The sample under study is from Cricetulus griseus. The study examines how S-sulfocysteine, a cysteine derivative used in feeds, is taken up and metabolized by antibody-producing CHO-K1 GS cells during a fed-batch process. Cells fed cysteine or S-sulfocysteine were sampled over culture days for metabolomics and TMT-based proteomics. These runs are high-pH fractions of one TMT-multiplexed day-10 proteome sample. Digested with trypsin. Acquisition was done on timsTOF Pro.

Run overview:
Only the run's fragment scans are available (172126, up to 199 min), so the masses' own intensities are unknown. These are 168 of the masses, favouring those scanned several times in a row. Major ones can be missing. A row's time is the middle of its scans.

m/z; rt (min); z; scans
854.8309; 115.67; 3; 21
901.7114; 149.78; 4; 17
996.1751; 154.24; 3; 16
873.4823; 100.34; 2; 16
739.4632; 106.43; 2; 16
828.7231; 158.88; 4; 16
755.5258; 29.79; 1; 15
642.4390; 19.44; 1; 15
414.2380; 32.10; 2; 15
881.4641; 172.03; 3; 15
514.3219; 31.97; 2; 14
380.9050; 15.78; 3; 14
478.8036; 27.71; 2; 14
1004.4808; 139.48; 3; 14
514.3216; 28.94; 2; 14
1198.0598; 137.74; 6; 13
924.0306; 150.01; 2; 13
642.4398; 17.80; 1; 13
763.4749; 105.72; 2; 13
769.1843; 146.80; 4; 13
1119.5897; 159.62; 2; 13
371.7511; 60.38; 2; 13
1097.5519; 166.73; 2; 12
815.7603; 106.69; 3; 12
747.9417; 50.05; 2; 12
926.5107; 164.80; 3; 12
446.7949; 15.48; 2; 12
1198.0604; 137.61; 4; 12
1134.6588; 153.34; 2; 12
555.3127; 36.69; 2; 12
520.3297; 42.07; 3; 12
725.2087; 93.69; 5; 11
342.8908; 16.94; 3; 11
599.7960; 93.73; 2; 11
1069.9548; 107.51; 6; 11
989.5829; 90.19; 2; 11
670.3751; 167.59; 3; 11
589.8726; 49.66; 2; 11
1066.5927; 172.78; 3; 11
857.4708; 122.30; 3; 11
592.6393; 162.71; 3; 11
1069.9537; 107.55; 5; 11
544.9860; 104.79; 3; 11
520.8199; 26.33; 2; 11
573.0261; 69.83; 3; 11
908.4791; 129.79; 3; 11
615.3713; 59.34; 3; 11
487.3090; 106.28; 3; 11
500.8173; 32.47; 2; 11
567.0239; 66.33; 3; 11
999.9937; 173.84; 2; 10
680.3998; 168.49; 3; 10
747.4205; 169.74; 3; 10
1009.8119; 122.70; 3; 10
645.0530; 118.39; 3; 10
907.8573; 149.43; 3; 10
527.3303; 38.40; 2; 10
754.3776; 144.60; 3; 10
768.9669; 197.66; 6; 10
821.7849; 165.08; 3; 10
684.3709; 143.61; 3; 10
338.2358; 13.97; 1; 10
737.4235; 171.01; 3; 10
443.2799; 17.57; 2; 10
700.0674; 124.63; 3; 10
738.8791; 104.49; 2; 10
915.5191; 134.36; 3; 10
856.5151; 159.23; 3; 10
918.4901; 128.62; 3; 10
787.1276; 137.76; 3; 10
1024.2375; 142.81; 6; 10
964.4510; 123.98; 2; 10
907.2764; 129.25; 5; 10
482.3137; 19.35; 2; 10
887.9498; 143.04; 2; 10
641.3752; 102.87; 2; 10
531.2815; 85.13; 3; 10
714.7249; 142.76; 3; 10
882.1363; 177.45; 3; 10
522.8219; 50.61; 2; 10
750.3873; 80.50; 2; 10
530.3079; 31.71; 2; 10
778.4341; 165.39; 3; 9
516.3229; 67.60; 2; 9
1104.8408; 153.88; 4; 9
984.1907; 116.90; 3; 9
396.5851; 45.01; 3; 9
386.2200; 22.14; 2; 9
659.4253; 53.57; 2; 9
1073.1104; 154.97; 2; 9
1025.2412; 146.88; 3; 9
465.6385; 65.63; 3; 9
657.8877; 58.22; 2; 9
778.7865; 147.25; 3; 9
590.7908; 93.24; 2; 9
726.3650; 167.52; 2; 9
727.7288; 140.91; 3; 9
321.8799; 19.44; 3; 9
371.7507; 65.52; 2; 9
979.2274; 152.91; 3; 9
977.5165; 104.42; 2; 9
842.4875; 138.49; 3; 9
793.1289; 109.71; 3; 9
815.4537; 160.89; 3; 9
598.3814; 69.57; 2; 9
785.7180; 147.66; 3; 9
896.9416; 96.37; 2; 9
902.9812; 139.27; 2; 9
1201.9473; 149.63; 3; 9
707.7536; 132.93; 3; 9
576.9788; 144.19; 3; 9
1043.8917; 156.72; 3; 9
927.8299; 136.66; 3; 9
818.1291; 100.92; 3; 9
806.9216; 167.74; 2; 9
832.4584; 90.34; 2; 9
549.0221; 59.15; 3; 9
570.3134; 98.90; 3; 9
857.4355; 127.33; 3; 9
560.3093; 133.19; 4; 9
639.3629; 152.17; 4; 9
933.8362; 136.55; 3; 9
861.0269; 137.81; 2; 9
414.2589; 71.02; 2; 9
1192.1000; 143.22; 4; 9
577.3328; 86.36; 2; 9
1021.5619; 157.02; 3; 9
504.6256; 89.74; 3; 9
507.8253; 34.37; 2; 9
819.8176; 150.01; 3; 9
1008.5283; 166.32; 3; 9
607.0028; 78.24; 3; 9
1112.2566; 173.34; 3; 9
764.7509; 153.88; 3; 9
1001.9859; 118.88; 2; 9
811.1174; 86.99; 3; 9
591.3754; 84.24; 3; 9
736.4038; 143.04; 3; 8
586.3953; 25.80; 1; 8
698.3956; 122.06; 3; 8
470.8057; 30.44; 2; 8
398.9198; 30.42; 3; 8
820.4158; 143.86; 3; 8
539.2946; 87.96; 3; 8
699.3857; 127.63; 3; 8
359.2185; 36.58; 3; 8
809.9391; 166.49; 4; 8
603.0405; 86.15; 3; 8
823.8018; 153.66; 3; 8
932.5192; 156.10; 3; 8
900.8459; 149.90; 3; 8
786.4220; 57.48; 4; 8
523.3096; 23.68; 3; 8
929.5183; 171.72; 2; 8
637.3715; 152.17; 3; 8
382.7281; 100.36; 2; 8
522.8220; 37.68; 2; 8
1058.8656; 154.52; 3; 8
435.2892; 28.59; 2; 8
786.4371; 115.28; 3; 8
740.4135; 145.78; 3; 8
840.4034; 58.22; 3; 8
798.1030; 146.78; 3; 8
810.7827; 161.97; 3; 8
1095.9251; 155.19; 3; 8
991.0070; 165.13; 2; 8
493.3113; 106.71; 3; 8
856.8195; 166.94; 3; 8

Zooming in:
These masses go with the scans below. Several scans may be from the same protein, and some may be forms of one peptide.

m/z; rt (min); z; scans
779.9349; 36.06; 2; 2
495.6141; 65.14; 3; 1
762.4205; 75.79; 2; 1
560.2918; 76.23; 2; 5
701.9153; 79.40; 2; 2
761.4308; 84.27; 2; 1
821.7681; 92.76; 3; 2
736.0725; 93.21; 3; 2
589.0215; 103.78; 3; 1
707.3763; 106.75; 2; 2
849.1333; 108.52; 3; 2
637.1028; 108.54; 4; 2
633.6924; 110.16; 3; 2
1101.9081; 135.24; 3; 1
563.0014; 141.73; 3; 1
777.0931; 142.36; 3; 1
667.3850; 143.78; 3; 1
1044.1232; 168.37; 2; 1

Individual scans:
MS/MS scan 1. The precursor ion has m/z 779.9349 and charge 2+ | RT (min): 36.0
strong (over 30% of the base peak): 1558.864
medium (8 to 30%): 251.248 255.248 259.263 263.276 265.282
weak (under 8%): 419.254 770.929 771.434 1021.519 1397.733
Annotated peaks:
- 419.254: b1 +[TMTpro]-N
- 1021.519: b8
- 770.929: precursor-H2O 2+
- 771.434: precursor-NH3 2+
- 1558.864: precursor
Candidates:
1. [TMTpro]-NQTGGSTASK[TMTpro]: 0.60
2. something unlisted: 0.40
Source protein: RNA helicase (Ddx3x, G3GSH5), if the peptide is right

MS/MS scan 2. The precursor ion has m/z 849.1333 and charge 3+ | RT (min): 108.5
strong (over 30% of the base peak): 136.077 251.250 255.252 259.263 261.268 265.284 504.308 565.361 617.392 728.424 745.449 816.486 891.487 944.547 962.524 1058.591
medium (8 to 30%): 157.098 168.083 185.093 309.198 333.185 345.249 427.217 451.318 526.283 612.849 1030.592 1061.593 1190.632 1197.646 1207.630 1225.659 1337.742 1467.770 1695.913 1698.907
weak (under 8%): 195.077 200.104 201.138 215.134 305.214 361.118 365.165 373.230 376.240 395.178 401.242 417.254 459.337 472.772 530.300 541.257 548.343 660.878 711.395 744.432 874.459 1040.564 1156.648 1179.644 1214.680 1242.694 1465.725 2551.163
Annotated peaks:
- 451.318: y1 +K[TMTpro]
- 565.361: y2 +N
- 728.424: y3 +Y
- 891.487: y4 +Y
- 962.524: y5 +A
- 1061.593: y6 +V
- 1190.632: y7 +E
- 504.308: b2 +[TMTpro]-AQ
- 617.392: b3 +I
- 745.449: b4 +Q
- 816.486: b5 +A
- 944.547: b6 +Q
- 1058.591: b7 +N
- 711.395: y3-NH3
- 874.459: y4-NH3
- 1337.742: b10-H2O
- 1467.770: b11-NH3
- 1030.592: a7
- 157.098: int. PS-CO
- 185.093: int. PS
- 200.104: int. QA
- 427.217: int. PSIE
- 526.283: int. PSIEV
- 136.077: imm(Y)
- 305.214: intact tag
Candidates:
1. [TMTpro]-AQIQAQNPSIEVAYYNK[TMTpro]: 0.99
Source protein: Sidoreflexin (Sfxn3, G3IDB0)

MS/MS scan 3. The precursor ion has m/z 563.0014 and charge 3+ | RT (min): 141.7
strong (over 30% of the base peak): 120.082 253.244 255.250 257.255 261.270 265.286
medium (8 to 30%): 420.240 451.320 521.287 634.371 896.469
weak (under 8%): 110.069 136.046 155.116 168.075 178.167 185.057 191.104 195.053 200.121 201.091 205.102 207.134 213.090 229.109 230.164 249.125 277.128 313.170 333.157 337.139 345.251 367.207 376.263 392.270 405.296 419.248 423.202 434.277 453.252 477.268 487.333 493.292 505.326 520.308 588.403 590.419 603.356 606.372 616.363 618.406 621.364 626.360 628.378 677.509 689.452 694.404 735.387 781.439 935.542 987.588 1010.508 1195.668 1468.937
Annotated peaks:
- 451.320: y1 +K[TMTpro]
- 420.240: b1 +[TMTpro]-D
- 521.287: b2 +T
- 634.371: b3 +I
- 781.439: b4 +F
- 896.469: b5 +D
- 1010.508: b6 +N
- 616.363: b3-H2O
- 493.292: a2
- 606.372: a3
- 120.082: imm(F)
Candidates:
1. [TMTpro]-DTIFDNILK[TMTpro]: 0.99
Source protein: Guanine nucleotide binding protein, alpha 12 (Gna12, A0A8C2LIK0)

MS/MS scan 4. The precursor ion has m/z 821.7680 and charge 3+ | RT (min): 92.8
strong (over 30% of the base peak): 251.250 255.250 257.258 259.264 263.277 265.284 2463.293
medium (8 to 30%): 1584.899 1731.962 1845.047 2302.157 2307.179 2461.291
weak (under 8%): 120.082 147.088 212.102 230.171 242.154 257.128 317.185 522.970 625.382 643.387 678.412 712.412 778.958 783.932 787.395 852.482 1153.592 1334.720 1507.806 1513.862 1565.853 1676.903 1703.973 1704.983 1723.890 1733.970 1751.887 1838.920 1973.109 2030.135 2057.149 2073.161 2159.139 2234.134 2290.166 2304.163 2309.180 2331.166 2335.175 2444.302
Annotated peaks:
- 625.382: y3 +SSK[TMTpro]
- 712.412: y4 +S
- 1676.903: y10
- 787.395: b4
- 1334.720: b6 +K[TMTpro]D
- 1751.887: b10
- 1838.920: b11 +S
- 1723.890: a10
- 2463.293: precursor
- 120.082: imm(F)
Candidates:
1. [TMTpro]-GFYDK[TMTpro]DSSGWSSSK[TMTpro]: 0.90
Source protein: RNA helicase (Ddx3x, G3GSH5)

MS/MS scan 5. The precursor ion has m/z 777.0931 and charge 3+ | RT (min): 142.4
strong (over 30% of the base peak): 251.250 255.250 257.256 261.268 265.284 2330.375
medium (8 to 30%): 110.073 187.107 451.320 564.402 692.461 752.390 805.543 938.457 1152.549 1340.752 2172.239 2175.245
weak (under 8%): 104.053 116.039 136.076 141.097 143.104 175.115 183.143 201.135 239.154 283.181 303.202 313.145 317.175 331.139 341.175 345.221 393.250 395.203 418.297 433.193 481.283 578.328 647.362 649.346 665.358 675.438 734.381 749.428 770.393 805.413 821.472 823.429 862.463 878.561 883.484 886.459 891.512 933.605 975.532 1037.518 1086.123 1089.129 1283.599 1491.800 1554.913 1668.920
Annotated peaks:
- 451.320: y1 +K[TMTpro]
- 564.402: y2 +L
- 692.461: y3 +Q
- 805.543: y4 +L
- 933.605: y5 +Q
- 418.297: b1 +[TMTpro]-L
- 578.328: b2 +C[Carbamidomethyl]
- 665.358: b3 +S
- 752.390: b4 +S
- 823.429: b5 +A
- 938.457: b6 +D
- 1037.518: b7 +V
- 1152.549: b8 +D
- 1283.599: b9 +M
- 675.438: y3-NH3
- 734.381: b4-H2O
- 805.413: b5-H2O
- 104.053: imm(M)
Candidates:
1. [TMTpro]-LC[Carbamidomethyl]SSADVDMIQLQLK[TMTpro]: 0.99
Source protein: Dedicator of cytokinesis protein 11 isoform X2 (Dock11, A0A9J7GLG5)

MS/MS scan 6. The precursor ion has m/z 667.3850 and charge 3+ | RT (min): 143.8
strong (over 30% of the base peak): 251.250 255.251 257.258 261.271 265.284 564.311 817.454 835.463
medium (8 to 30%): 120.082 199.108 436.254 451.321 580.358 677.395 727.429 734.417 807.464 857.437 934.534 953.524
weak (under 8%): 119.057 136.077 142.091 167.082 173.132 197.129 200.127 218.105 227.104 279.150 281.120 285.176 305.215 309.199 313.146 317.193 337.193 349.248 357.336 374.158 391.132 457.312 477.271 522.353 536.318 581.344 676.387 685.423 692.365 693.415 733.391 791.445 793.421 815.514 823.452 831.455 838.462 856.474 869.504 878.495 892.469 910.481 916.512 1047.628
Annotated peaks:
- 451.321: y1 +K[TMTpro]
- 580.358: y2 +E
- 727.429: y3 +F
- 856.474: y4 +E
- 953.524: y5 +P
- 477.271: y5 2+
- 436.254: b1 +[TMTpro]-M
- 564.311: b2 +Q
- 677.395: b3 +L
- 734.417: b4 +G
- 835.463: b5 +T
- 934.534: b6 +V
- 1047.628: b7 +L
- 838.462: y4-H2O
- 817.454: b5-H2O
- 916.512: b6-H2O
- 536.318: a2
- 807.464: a5
- 120.082: imm(F)
- 305.215: intact tag
Candidates:
1. [TMTpro]-MQLGTVLPEFEK[TMTpro]: 0.99
Source protein: Solute carrier family 25 member 16 (Slc25a16, A0A8C2LKH1)

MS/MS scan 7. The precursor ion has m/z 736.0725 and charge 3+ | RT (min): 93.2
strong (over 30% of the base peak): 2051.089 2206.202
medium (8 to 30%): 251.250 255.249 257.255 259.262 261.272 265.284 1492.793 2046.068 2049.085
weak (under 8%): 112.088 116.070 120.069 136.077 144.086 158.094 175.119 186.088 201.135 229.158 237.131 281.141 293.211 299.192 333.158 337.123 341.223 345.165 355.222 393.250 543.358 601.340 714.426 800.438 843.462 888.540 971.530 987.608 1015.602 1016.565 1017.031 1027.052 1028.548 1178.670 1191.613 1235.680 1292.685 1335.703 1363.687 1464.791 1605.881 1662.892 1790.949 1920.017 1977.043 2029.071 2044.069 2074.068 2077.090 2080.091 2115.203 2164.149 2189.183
Annotated peaks:
- 175.119: y1 +R
- 601.340: y5
- 714.426: y6 +I
- 843.462: y7 +E
- 971.530: y9 +GA
- 1028.548: y10 +G
- 1191.613: y11 +Y
- 1015.602: b6
- 1178.670: b7 +Y
- 1235.680: b8 +G
- 1492.793: b11 +GAE
- 1605.881: b12 +I
- 1662.892: b13 +G
- 1790.949: b14 +Q
- 1016.565: b16 2+ +QI
- 158.094: y1-NH3
- 543.358: b2-NH3
- 800.438: b4-NH3
- 987.608: a6
- 1464.791: a11
- 2206.202: precursor
- 112.088: imm(R-NH3)
- 136.077: imm(Y)
Candidates:
1. [TMTpro]-VRPC[Carbamidomethyl]VVYGGAEIGQQIR: 0.99
Source protein: RNA helicase (Ddx3x, G3GSH5)

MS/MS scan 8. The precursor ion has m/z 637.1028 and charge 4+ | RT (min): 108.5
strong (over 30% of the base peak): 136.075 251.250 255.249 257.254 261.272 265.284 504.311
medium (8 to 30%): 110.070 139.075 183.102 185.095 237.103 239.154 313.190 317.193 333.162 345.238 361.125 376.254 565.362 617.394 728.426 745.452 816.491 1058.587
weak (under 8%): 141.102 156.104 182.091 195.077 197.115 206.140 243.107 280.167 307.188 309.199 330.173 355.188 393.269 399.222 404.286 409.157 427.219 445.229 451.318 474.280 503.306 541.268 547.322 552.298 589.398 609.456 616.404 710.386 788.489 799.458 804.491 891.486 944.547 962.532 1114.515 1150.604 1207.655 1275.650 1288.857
Same neutral mass as scan 2, in a different charge state and at about the same time. Shared peaks include scan 2's b5, b6, b7, y1, y2, y3, y4 and y5.
Annotated peaks:
- 451.318: y1 +K[TMTpro]
- 565.362: y2 +N
- 728.426: y3 +Y
- 891.486: y4 +Y
- 962.532: y5 +A
- 376.254: b1 +[TMTpro]-A
- 504.311: b2 +Q
- 617.394: b3 +I
- 745.452: b4 +Q
- 816.491: b5 +A
- 944.547: b6 +Q
- 1058.587: b7 +N
- 799.458: b5-NH3
- 589.398: a3
- 788.489: a5
- 427.219: int. PSIE
- 136.075: imm(Y)
Candidates:
1. [TMTpro]-AQIQAQNPSIEVAYYNK[TMTpro]: 0.99
Source protein: Sidoreflexin (Sfxn3, G3IDB0)

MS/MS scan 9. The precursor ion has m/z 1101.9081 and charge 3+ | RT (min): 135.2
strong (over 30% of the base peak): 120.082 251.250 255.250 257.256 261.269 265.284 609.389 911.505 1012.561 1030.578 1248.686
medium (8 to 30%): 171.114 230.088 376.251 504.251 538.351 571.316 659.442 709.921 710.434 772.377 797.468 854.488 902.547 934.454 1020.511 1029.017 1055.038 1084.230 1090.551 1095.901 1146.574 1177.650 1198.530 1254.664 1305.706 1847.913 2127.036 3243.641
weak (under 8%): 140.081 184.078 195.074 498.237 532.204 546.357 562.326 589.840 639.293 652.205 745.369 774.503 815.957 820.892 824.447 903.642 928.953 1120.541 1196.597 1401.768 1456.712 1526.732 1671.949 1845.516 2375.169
Annotated peaks:
- 538.351: y2 +SK[TMTpro]
- 609.389: y3 +A
- 710.434: y4 +T
- 797.468: y5 +S
- 854.488: y6 +G
- 911.505: y7 +G
- 1012.561: y8 +T
- 1254.664: y10 +NQ
- 1456.712: y12 +SD
- 772.377: y13 2+ +S
- 2127.036: y19
- 376.251: b1 +[TMTpro]-A
- 546.357: b3 +LG
- 659.442: b4 +L
- 1030.578: b7 +DQQ
- 1177.650: b8 +F
- 1248.686: b9 +A
- 1305.706: b10 +G
- 1526.732: y13-NH3
- 820.892: y14-NH3 2+
- 934.454: y16-H2O 2+
- 1401.768: b11-NH3
- 2375.169: b20-H2O
- 1095.901: precursor-H2O 3+
- 171.114: int. LG
- 120.082: imm(F)
Candidates:
1. [TMTpro]-ALGLDQQFAGLDLNSSDNQTGGSTASK[TMTpro]: 0.99
Source protein: RNA helicase (Ddx3x, G3GSH5)

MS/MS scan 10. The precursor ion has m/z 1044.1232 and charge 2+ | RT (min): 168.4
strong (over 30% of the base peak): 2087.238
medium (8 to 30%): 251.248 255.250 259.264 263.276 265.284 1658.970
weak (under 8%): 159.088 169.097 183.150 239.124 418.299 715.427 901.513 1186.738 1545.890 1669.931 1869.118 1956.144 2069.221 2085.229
Annotated peaks: -
Candidates: none found

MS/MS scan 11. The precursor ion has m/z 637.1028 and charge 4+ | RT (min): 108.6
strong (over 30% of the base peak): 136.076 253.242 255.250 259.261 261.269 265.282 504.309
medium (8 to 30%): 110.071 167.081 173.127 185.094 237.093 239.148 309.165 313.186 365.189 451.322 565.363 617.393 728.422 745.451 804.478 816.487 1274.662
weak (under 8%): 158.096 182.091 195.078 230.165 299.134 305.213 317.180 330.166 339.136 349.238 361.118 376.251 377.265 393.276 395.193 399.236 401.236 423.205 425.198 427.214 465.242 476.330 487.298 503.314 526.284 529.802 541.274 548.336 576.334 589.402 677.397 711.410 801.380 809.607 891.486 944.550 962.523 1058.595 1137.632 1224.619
The same precursor as scan 8 and at about the same time. Shared peaks include scan 8's b5, b6, b7, y1, y2, y3, y4 and y5.
Annotated peaks:
- 451.322: y1 +K[TMTpro]
- 565.363: y2 +N
- 728.422: y3 +Y
- 891.486: y4 +Y
- 962.523: y5 +A
- 376.251: b1 +[TMTpro]-A
- 504.309: b2 +Q
- 617.393: b3 +I
- 745.451: b4 +Q
- 816.487: b5 +A
- 944.550: b6 +Q
- 1058.595: b7 +N
- 548.336: y2-NH3
- 1137.632: b8-H2O
- 589.402: a3
- 299.134: int. NPS
- 313.186: int. IQA
- 330.166: int. SIE
- 526.284: int. PSIEV
- 136.076: imm(Y)
- 305.213: intact tag
Candidates:
1. [TMTpro]-AQIQAQNPSIEVAYYNK[TMTpro]: 0.99
Source protein: Sidoreflexin (Sfxn3, G3IDB0)

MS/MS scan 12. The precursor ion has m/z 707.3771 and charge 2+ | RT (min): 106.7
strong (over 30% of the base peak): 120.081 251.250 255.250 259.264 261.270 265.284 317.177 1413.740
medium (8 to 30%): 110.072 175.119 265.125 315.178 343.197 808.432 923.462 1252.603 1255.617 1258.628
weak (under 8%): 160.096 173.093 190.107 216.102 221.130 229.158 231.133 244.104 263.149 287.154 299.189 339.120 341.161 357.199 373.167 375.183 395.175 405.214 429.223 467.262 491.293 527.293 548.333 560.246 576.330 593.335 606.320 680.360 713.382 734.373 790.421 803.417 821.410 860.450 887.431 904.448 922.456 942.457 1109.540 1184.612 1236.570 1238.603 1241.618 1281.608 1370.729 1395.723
Annotated peaks:
- 175.119: y1 +R
- 593.335: y5
- 808.432: y7 +QS
- 923.462: y8 +D
- 491.293: b1 +[TMTpro]-W
- 606.320: b2 +D
- 734.373: b3 +Q
- 821.410: b4 +S
- 922.456: b5 +T
- 790.421: y7-H2O
- 904.448: b5-H2O
- 1413.740: precursor
- 120.081: imm(F)
Candidates:
1. [TMTpro]-WDQSTFLGR: 0.90
Source protein: Sidoreflexin (Sfxn3, G3IDB0)

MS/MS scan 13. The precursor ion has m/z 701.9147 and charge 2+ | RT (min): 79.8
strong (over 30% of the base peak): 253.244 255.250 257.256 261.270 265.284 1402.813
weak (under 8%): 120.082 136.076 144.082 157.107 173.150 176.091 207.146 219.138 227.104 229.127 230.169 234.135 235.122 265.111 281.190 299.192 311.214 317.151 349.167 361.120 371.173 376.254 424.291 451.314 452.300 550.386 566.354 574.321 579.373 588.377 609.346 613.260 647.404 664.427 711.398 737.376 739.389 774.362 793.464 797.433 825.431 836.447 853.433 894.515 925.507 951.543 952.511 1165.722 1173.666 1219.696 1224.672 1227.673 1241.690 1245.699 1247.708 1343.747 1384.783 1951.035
Annotated peaks:
- 451.314: y1 +K[TMTpro]
- 550.386: y2 +V
- 664.427: y3 +N
- 793.464: y4 +E
- 894.515: y5 +T
- 951.543: y6 +G
- 739.389: b4
- 853.433: b5 +N
- 952.511: b6 +V
- 647.404: y3-NH3
- 424.291: a1
- 711.398: a4
- 1402.813: precursor
- 120.082: imm(F)
Candidates:
1. [TMTpro]-FGTENVK[TMTpro]: 0.90
Source protein: Dedicator of cytokinesis protein 11 isoform X2 (Dock11, A0A9J7GLG5)

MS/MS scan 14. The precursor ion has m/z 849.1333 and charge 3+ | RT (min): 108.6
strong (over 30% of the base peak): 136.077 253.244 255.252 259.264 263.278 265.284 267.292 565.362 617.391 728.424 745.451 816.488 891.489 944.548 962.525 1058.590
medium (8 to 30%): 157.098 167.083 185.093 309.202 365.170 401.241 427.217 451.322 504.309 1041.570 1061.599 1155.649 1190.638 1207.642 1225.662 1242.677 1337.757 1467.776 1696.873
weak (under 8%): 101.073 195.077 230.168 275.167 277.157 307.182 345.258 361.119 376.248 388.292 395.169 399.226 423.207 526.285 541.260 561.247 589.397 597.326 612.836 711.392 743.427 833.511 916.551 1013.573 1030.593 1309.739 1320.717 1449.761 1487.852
Same precursor as scan 2 and at about the same time. Recurring here: that scan's b7, y1, y2, y3, y4, y5, y6 and y7.
Annotated peaks:
- 451.322: y1 +K[TMTpro]
- 565.362: y2 +N
- 728.424: y3 +Y
- 891.489: y4 +Y
- 962.525: y5 +A
- 1061.599: y6 +V
- 1190.638: y7 +E
- 376.248: b1 +[TMTpro]-A
- 504.309: b2 +Q
- 617.391: b3 +I
- 745.451: b4 +Q
- 816.488: b5 +A
- 944.548: b6 +Q
- 1058.590: b7 +N
- 1155.649: b8 +P
- 1242.677: b9 +S
- 711.392: y3-NH3
- 1041.570: b7-NH3
- 1337.757: b10-H2O
- 1467.776: b11-NH3
- 589.397: a3
- 916.551: a6
- 1030.593: a7
- 157.098: int. PS-CO
- 167.083: int. PS-H2O
- 185.093: int. PS
- 427.217: int. PSIE
- 526.285: int. PSIEV
- 597.326: int. PSIEVA
- 136.077: imm(Y)
Candidates:
1. [TMTpro]-AQIQAQNPSIEVAYYNK[TMTpro]: 0.99
Source protein: Sidoreflexin (Sfxn3, G3IDB0)

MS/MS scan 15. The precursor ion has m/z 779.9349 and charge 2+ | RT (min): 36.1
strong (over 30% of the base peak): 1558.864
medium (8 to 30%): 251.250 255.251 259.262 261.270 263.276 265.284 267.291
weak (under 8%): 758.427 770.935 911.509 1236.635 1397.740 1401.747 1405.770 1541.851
Annotated peaks:
- 911.509: y7
- 770.935: precursor-H2O 2+
- 1558.864: precursor
Candidates:
1. [TMTpro]-NQTGGSTASK[TMTpro]: 0.60
2. something unlisted: 0.40
Source protein: RNA helicase (Ddx3x, G3GSH5), if the peptide is right

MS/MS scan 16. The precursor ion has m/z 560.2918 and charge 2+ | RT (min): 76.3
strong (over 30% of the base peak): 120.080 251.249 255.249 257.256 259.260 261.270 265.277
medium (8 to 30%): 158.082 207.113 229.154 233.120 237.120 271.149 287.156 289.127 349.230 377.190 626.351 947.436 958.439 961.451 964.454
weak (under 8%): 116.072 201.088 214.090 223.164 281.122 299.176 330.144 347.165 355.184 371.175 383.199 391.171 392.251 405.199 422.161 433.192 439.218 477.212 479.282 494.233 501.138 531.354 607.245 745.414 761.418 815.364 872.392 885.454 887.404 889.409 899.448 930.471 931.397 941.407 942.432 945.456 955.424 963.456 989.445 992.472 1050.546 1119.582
Annotated peaks:
- 347.165: y3 +GDR
- 494.233: y4 +F
- 392.251: b1 +[TMTpro]-S
- 479.282: b2 +S
- 626.351: b3 +F
- 945.456: b6 +FGD
- 330.144: y3-NH3
- 477.212: y4-NH3
- 1119.582: precursor
- 120.080: imm(F)
Candidates:
1. [TMTpro]-SSFFGDR: 0.90
Source protein: RNA helicase (Ddx3x, G3GSH5)

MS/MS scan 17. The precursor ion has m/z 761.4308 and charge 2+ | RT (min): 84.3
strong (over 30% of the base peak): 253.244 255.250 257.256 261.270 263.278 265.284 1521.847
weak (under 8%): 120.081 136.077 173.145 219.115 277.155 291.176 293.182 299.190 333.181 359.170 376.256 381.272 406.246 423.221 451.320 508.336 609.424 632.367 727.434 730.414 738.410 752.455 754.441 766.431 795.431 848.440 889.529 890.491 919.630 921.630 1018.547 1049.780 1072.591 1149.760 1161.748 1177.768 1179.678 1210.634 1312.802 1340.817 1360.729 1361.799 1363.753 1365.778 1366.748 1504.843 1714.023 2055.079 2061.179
Annotated peaks:
- 451.320: y1 +K[TMTpro]
- 727.434: y3 +FE
- 890.491: y4 +Y
- 1018.547: y5 +Q
- 376.256: b1 +[TMTpro]-A
- 632.367: b3 +QQ
- 795.431: b4 +Y
- 1521.847: precursor
- 120.081: imm(F)
- 136.077: imm(Y)
Candidates:
1. [TMTpro]-AQQYFEK[TMTpro]: 0.90
Source protein: Formin-binding protein 1 isoform X2 (Fnbp1, A0A9J7JWT7)

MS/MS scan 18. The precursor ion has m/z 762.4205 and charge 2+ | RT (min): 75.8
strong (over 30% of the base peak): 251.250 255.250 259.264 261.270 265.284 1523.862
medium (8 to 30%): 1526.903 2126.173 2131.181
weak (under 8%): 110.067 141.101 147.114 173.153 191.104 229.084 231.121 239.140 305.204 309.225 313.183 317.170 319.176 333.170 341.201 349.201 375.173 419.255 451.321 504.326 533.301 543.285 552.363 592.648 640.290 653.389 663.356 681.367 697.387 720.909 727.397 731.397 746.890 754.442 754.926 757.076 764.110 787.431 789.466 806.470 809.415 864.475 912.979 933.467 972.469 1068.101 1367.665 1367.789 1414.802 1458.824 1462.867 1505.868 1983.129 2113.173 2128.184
Annotated peaks:
- 451.321: y1 +K[TMTpro]
- 552.363: y2 +T
- 419.255: b1 +[TMTpro]-N
- 533.301: b2 +N
- 809.415: b4 +FE
- 972.469: b5 +Y
Candidates:
1. [TMTpro]-NNFEYTK[TMTpro]: 0.90
Source protein: Dedicator of cytokinesis protein 11 isoform X2 (Dock11, A0A9J7GLG5)

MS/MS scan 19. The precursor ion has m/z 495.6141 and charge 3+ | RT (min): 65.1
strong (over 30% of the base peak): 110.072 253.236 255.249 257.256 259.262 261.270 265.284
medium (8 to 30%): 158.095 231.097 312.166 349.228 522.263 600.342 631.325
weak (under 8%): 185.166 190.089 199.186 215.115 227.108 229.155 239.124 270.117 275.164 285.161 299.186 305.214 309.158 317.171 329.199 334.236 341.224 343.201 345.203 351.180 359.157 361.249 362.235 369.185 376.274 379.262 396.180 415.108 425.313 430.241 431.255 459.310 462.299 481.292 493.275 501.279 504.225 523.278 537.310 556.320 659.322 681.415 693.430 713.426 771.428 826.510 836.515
Annotated peaks:
- 430.241: y4
- 501.279: y5 +A
- 600.342: y6 +V
- 713.426: y7 +L
- 826.510: y8 +L
- 362.235: b1 +[TMTpro]-G
- 522.263: b2 +C[Carbamidomethyl]
- 659.322: b3 +H
- 158.095: y1-NH3
- 215.115: y2-NH3
- 312.166: y3-NH3
- 334.236: a1
- 631.325: a3
- 110.072: imm(H)
- 305.214: intact tag
Candidates:
1. [TMTpro]-GC[Carbamidomethyl]HLLVATPGR: 0.99
Source protein: RNA helicase (Ddx3x, G3GSH5)

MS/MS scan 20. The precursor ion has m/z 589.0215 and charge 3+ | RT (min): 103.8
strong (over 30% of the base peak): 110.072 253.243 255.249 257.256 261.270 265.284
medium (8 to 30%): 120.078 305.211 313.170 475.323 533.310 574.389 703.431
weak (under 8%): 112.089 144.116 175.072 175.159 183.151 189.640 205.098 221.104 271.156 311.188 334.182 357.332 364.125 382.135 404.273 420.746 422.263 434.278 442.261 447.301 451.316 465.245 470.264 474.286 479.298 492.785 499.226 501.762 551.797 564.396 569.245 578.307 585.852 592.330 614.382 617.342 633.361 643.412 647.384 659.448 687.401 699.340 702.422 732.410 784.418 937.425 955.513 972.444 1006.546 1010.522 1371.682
Annotated peaks:
- 451.316: y1 +K[TMTpro]
- 564.396: y2 +I
- 702.422: y9 2+
- 475.323: b2 +[TMTpro]-GI
- 574.389: b3 +V
- 703.431: b4 +E
- 420.746: b5 2+ +H
- 955.513: b6 +D
- 551.797: b7 2+ +F
- 592.330: b8-H2O 2+
- 364.125: int. EHD-H2O
- 382.135: int. EHD
- 110.072: imm(H)
- 120.078: imm(F)
Candidates:
1. [TMTpro]-GIVEHDFVIK[TMTpro]: 0.99
Source protein: Guanine nucleotide binding protein, alpha 12 (Gna12, A0A8C2LIK0)

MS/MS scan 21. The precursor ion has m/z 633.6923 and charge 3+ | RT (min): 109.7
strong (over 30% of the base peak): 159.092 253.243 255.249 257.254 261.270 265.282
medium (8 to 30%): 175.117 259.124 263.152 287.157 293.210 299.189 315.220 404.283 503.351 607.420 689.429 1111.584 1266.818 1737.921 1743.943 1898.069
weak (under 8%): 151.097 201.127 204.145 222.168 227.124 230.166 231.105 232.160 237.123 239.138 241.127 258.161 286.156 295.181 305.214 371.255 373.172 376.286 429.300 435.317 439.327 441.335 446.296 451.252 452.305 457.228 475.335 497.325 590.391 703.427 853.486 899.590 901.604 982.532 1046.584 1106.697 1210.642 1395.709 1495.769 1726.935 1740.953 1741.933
Annotated peaks:
- 175.117: y1 +R
- 607.420: y2 +K[TMTpro]
- 853.486: y4 +MD
- 982.532: y5 +E
- 1210.642: y7 +VE
- 404.283: b1 +[TMTpro]-V
- 503.351: b2 +V
- 689.429: b3 +W
- 1046.584: b6 +VEE
- 590.391: y2-NH3
- 376.286: a1
- 159.092: imm(W)
- 305.214: intact tag
Candidates:
1. [TMTpro]-VVWVEEMDK[TMTpro]R: 0.99
Source protein: RNA helicase (Ddx3x, G3GSH5)

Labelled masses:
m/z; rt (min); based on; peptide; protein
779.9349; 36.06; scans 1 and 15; [TMTpro]-NQTGGSTASK[TMTpro] (uncertain); Ddx3x, if the peptide is right
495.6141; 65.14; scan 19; [TMTpro]-GC[Carbamidomethyl]HLLVATPGR; Ddx3x
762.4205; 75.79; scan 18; [TMTpro]-NNFEYTK[TMTpro]; Dock11
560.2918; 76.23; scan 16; [TMTpro]-SSFFGDR; Ddx3x
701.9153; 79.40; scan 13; [TMTpro]-FGTENVK[TMTpro]; Dock11
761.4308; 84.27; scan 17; [TMTpro]-AQQYFEK[TMTpro]; Fnbp1
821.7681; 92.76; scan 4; [TMTpro]-GFYDK[TMTpro]DSSGWSSSK[TMTpro]; Ddx3x
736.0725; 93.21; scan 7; [TMTpro]-VRPC[Carbamidomethyl]VVYGGAEIGQQIR; Ddx3x
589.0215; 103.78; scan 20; [TMTpro]-GIVEHDFVIK[TMTpro]; Gna12
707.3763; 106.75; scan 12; [TMTpro]-WDQSTFLGR; Sfxn3
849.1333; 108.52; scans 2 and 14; [TMTpro]-AQIQAQNPSIEVAYYNK[TMTpro]; Sfxn3
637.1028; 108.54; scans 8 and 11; [TMTpro]-AQIQAQNPSIEVAYYNK[TMTpro]; Sfxn3
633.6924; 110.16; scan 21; [TMTpro]-VVWVEEMDK[TMTpro]R; Ddx3x
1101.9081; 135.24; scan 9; [TMTpro]-ALGLDQQFAGLDLNSSDNQTGGSTASK[TMTpro]; Ddx3x
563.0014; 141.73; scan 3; [TMTpro]-DTIFDNILK[TMTpro]; Gna12
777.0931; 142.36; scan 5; [TMTpro]-LC[Carbamidomethyl]SSADVDMIQLQLK[TMTpro]; Dock11
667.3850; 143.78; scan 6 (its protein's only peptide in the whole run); [TMTpro]-MQLGTVLPEFEK[TMTpro]; Slc25a16 (rests on one peptide)
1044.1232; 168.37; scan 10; unknown; -

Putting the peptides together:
- Scans 2, 8, 11, 12 and 14: 2 peptides of Sidoreflexin (Sfxn3, G3IDB0). These scans cover residues 15-23 and 303-319 of its 321 residues.
- Scans 3 and 20: 2 peptides of Guanine nucleotide binding protein, alpha 12 (Gna12, A0A8C2LIK0). These scans cover residues 93-101 and 208-217 of its 379 residues.
- Scans 4, 7, 9, 16, 19 and 21: 6 peptides of RNA helicase (Ddx3x, G3GSH5). These scans cover residues 9-35, 51-64, 82-88, 295-311, 316-326 and 419-428 of its 662 residues. Scans 1 and 15 may belong here too.
- Scans 5, 13 and 18: 3 peptides of Dedicator of cytokinesis protein 11 isoform X2 (Dock11, A0A9J7GLG5). These scans cover residues 1518-1524, 1814-1820 and 1939-1953 of its 2080 residues.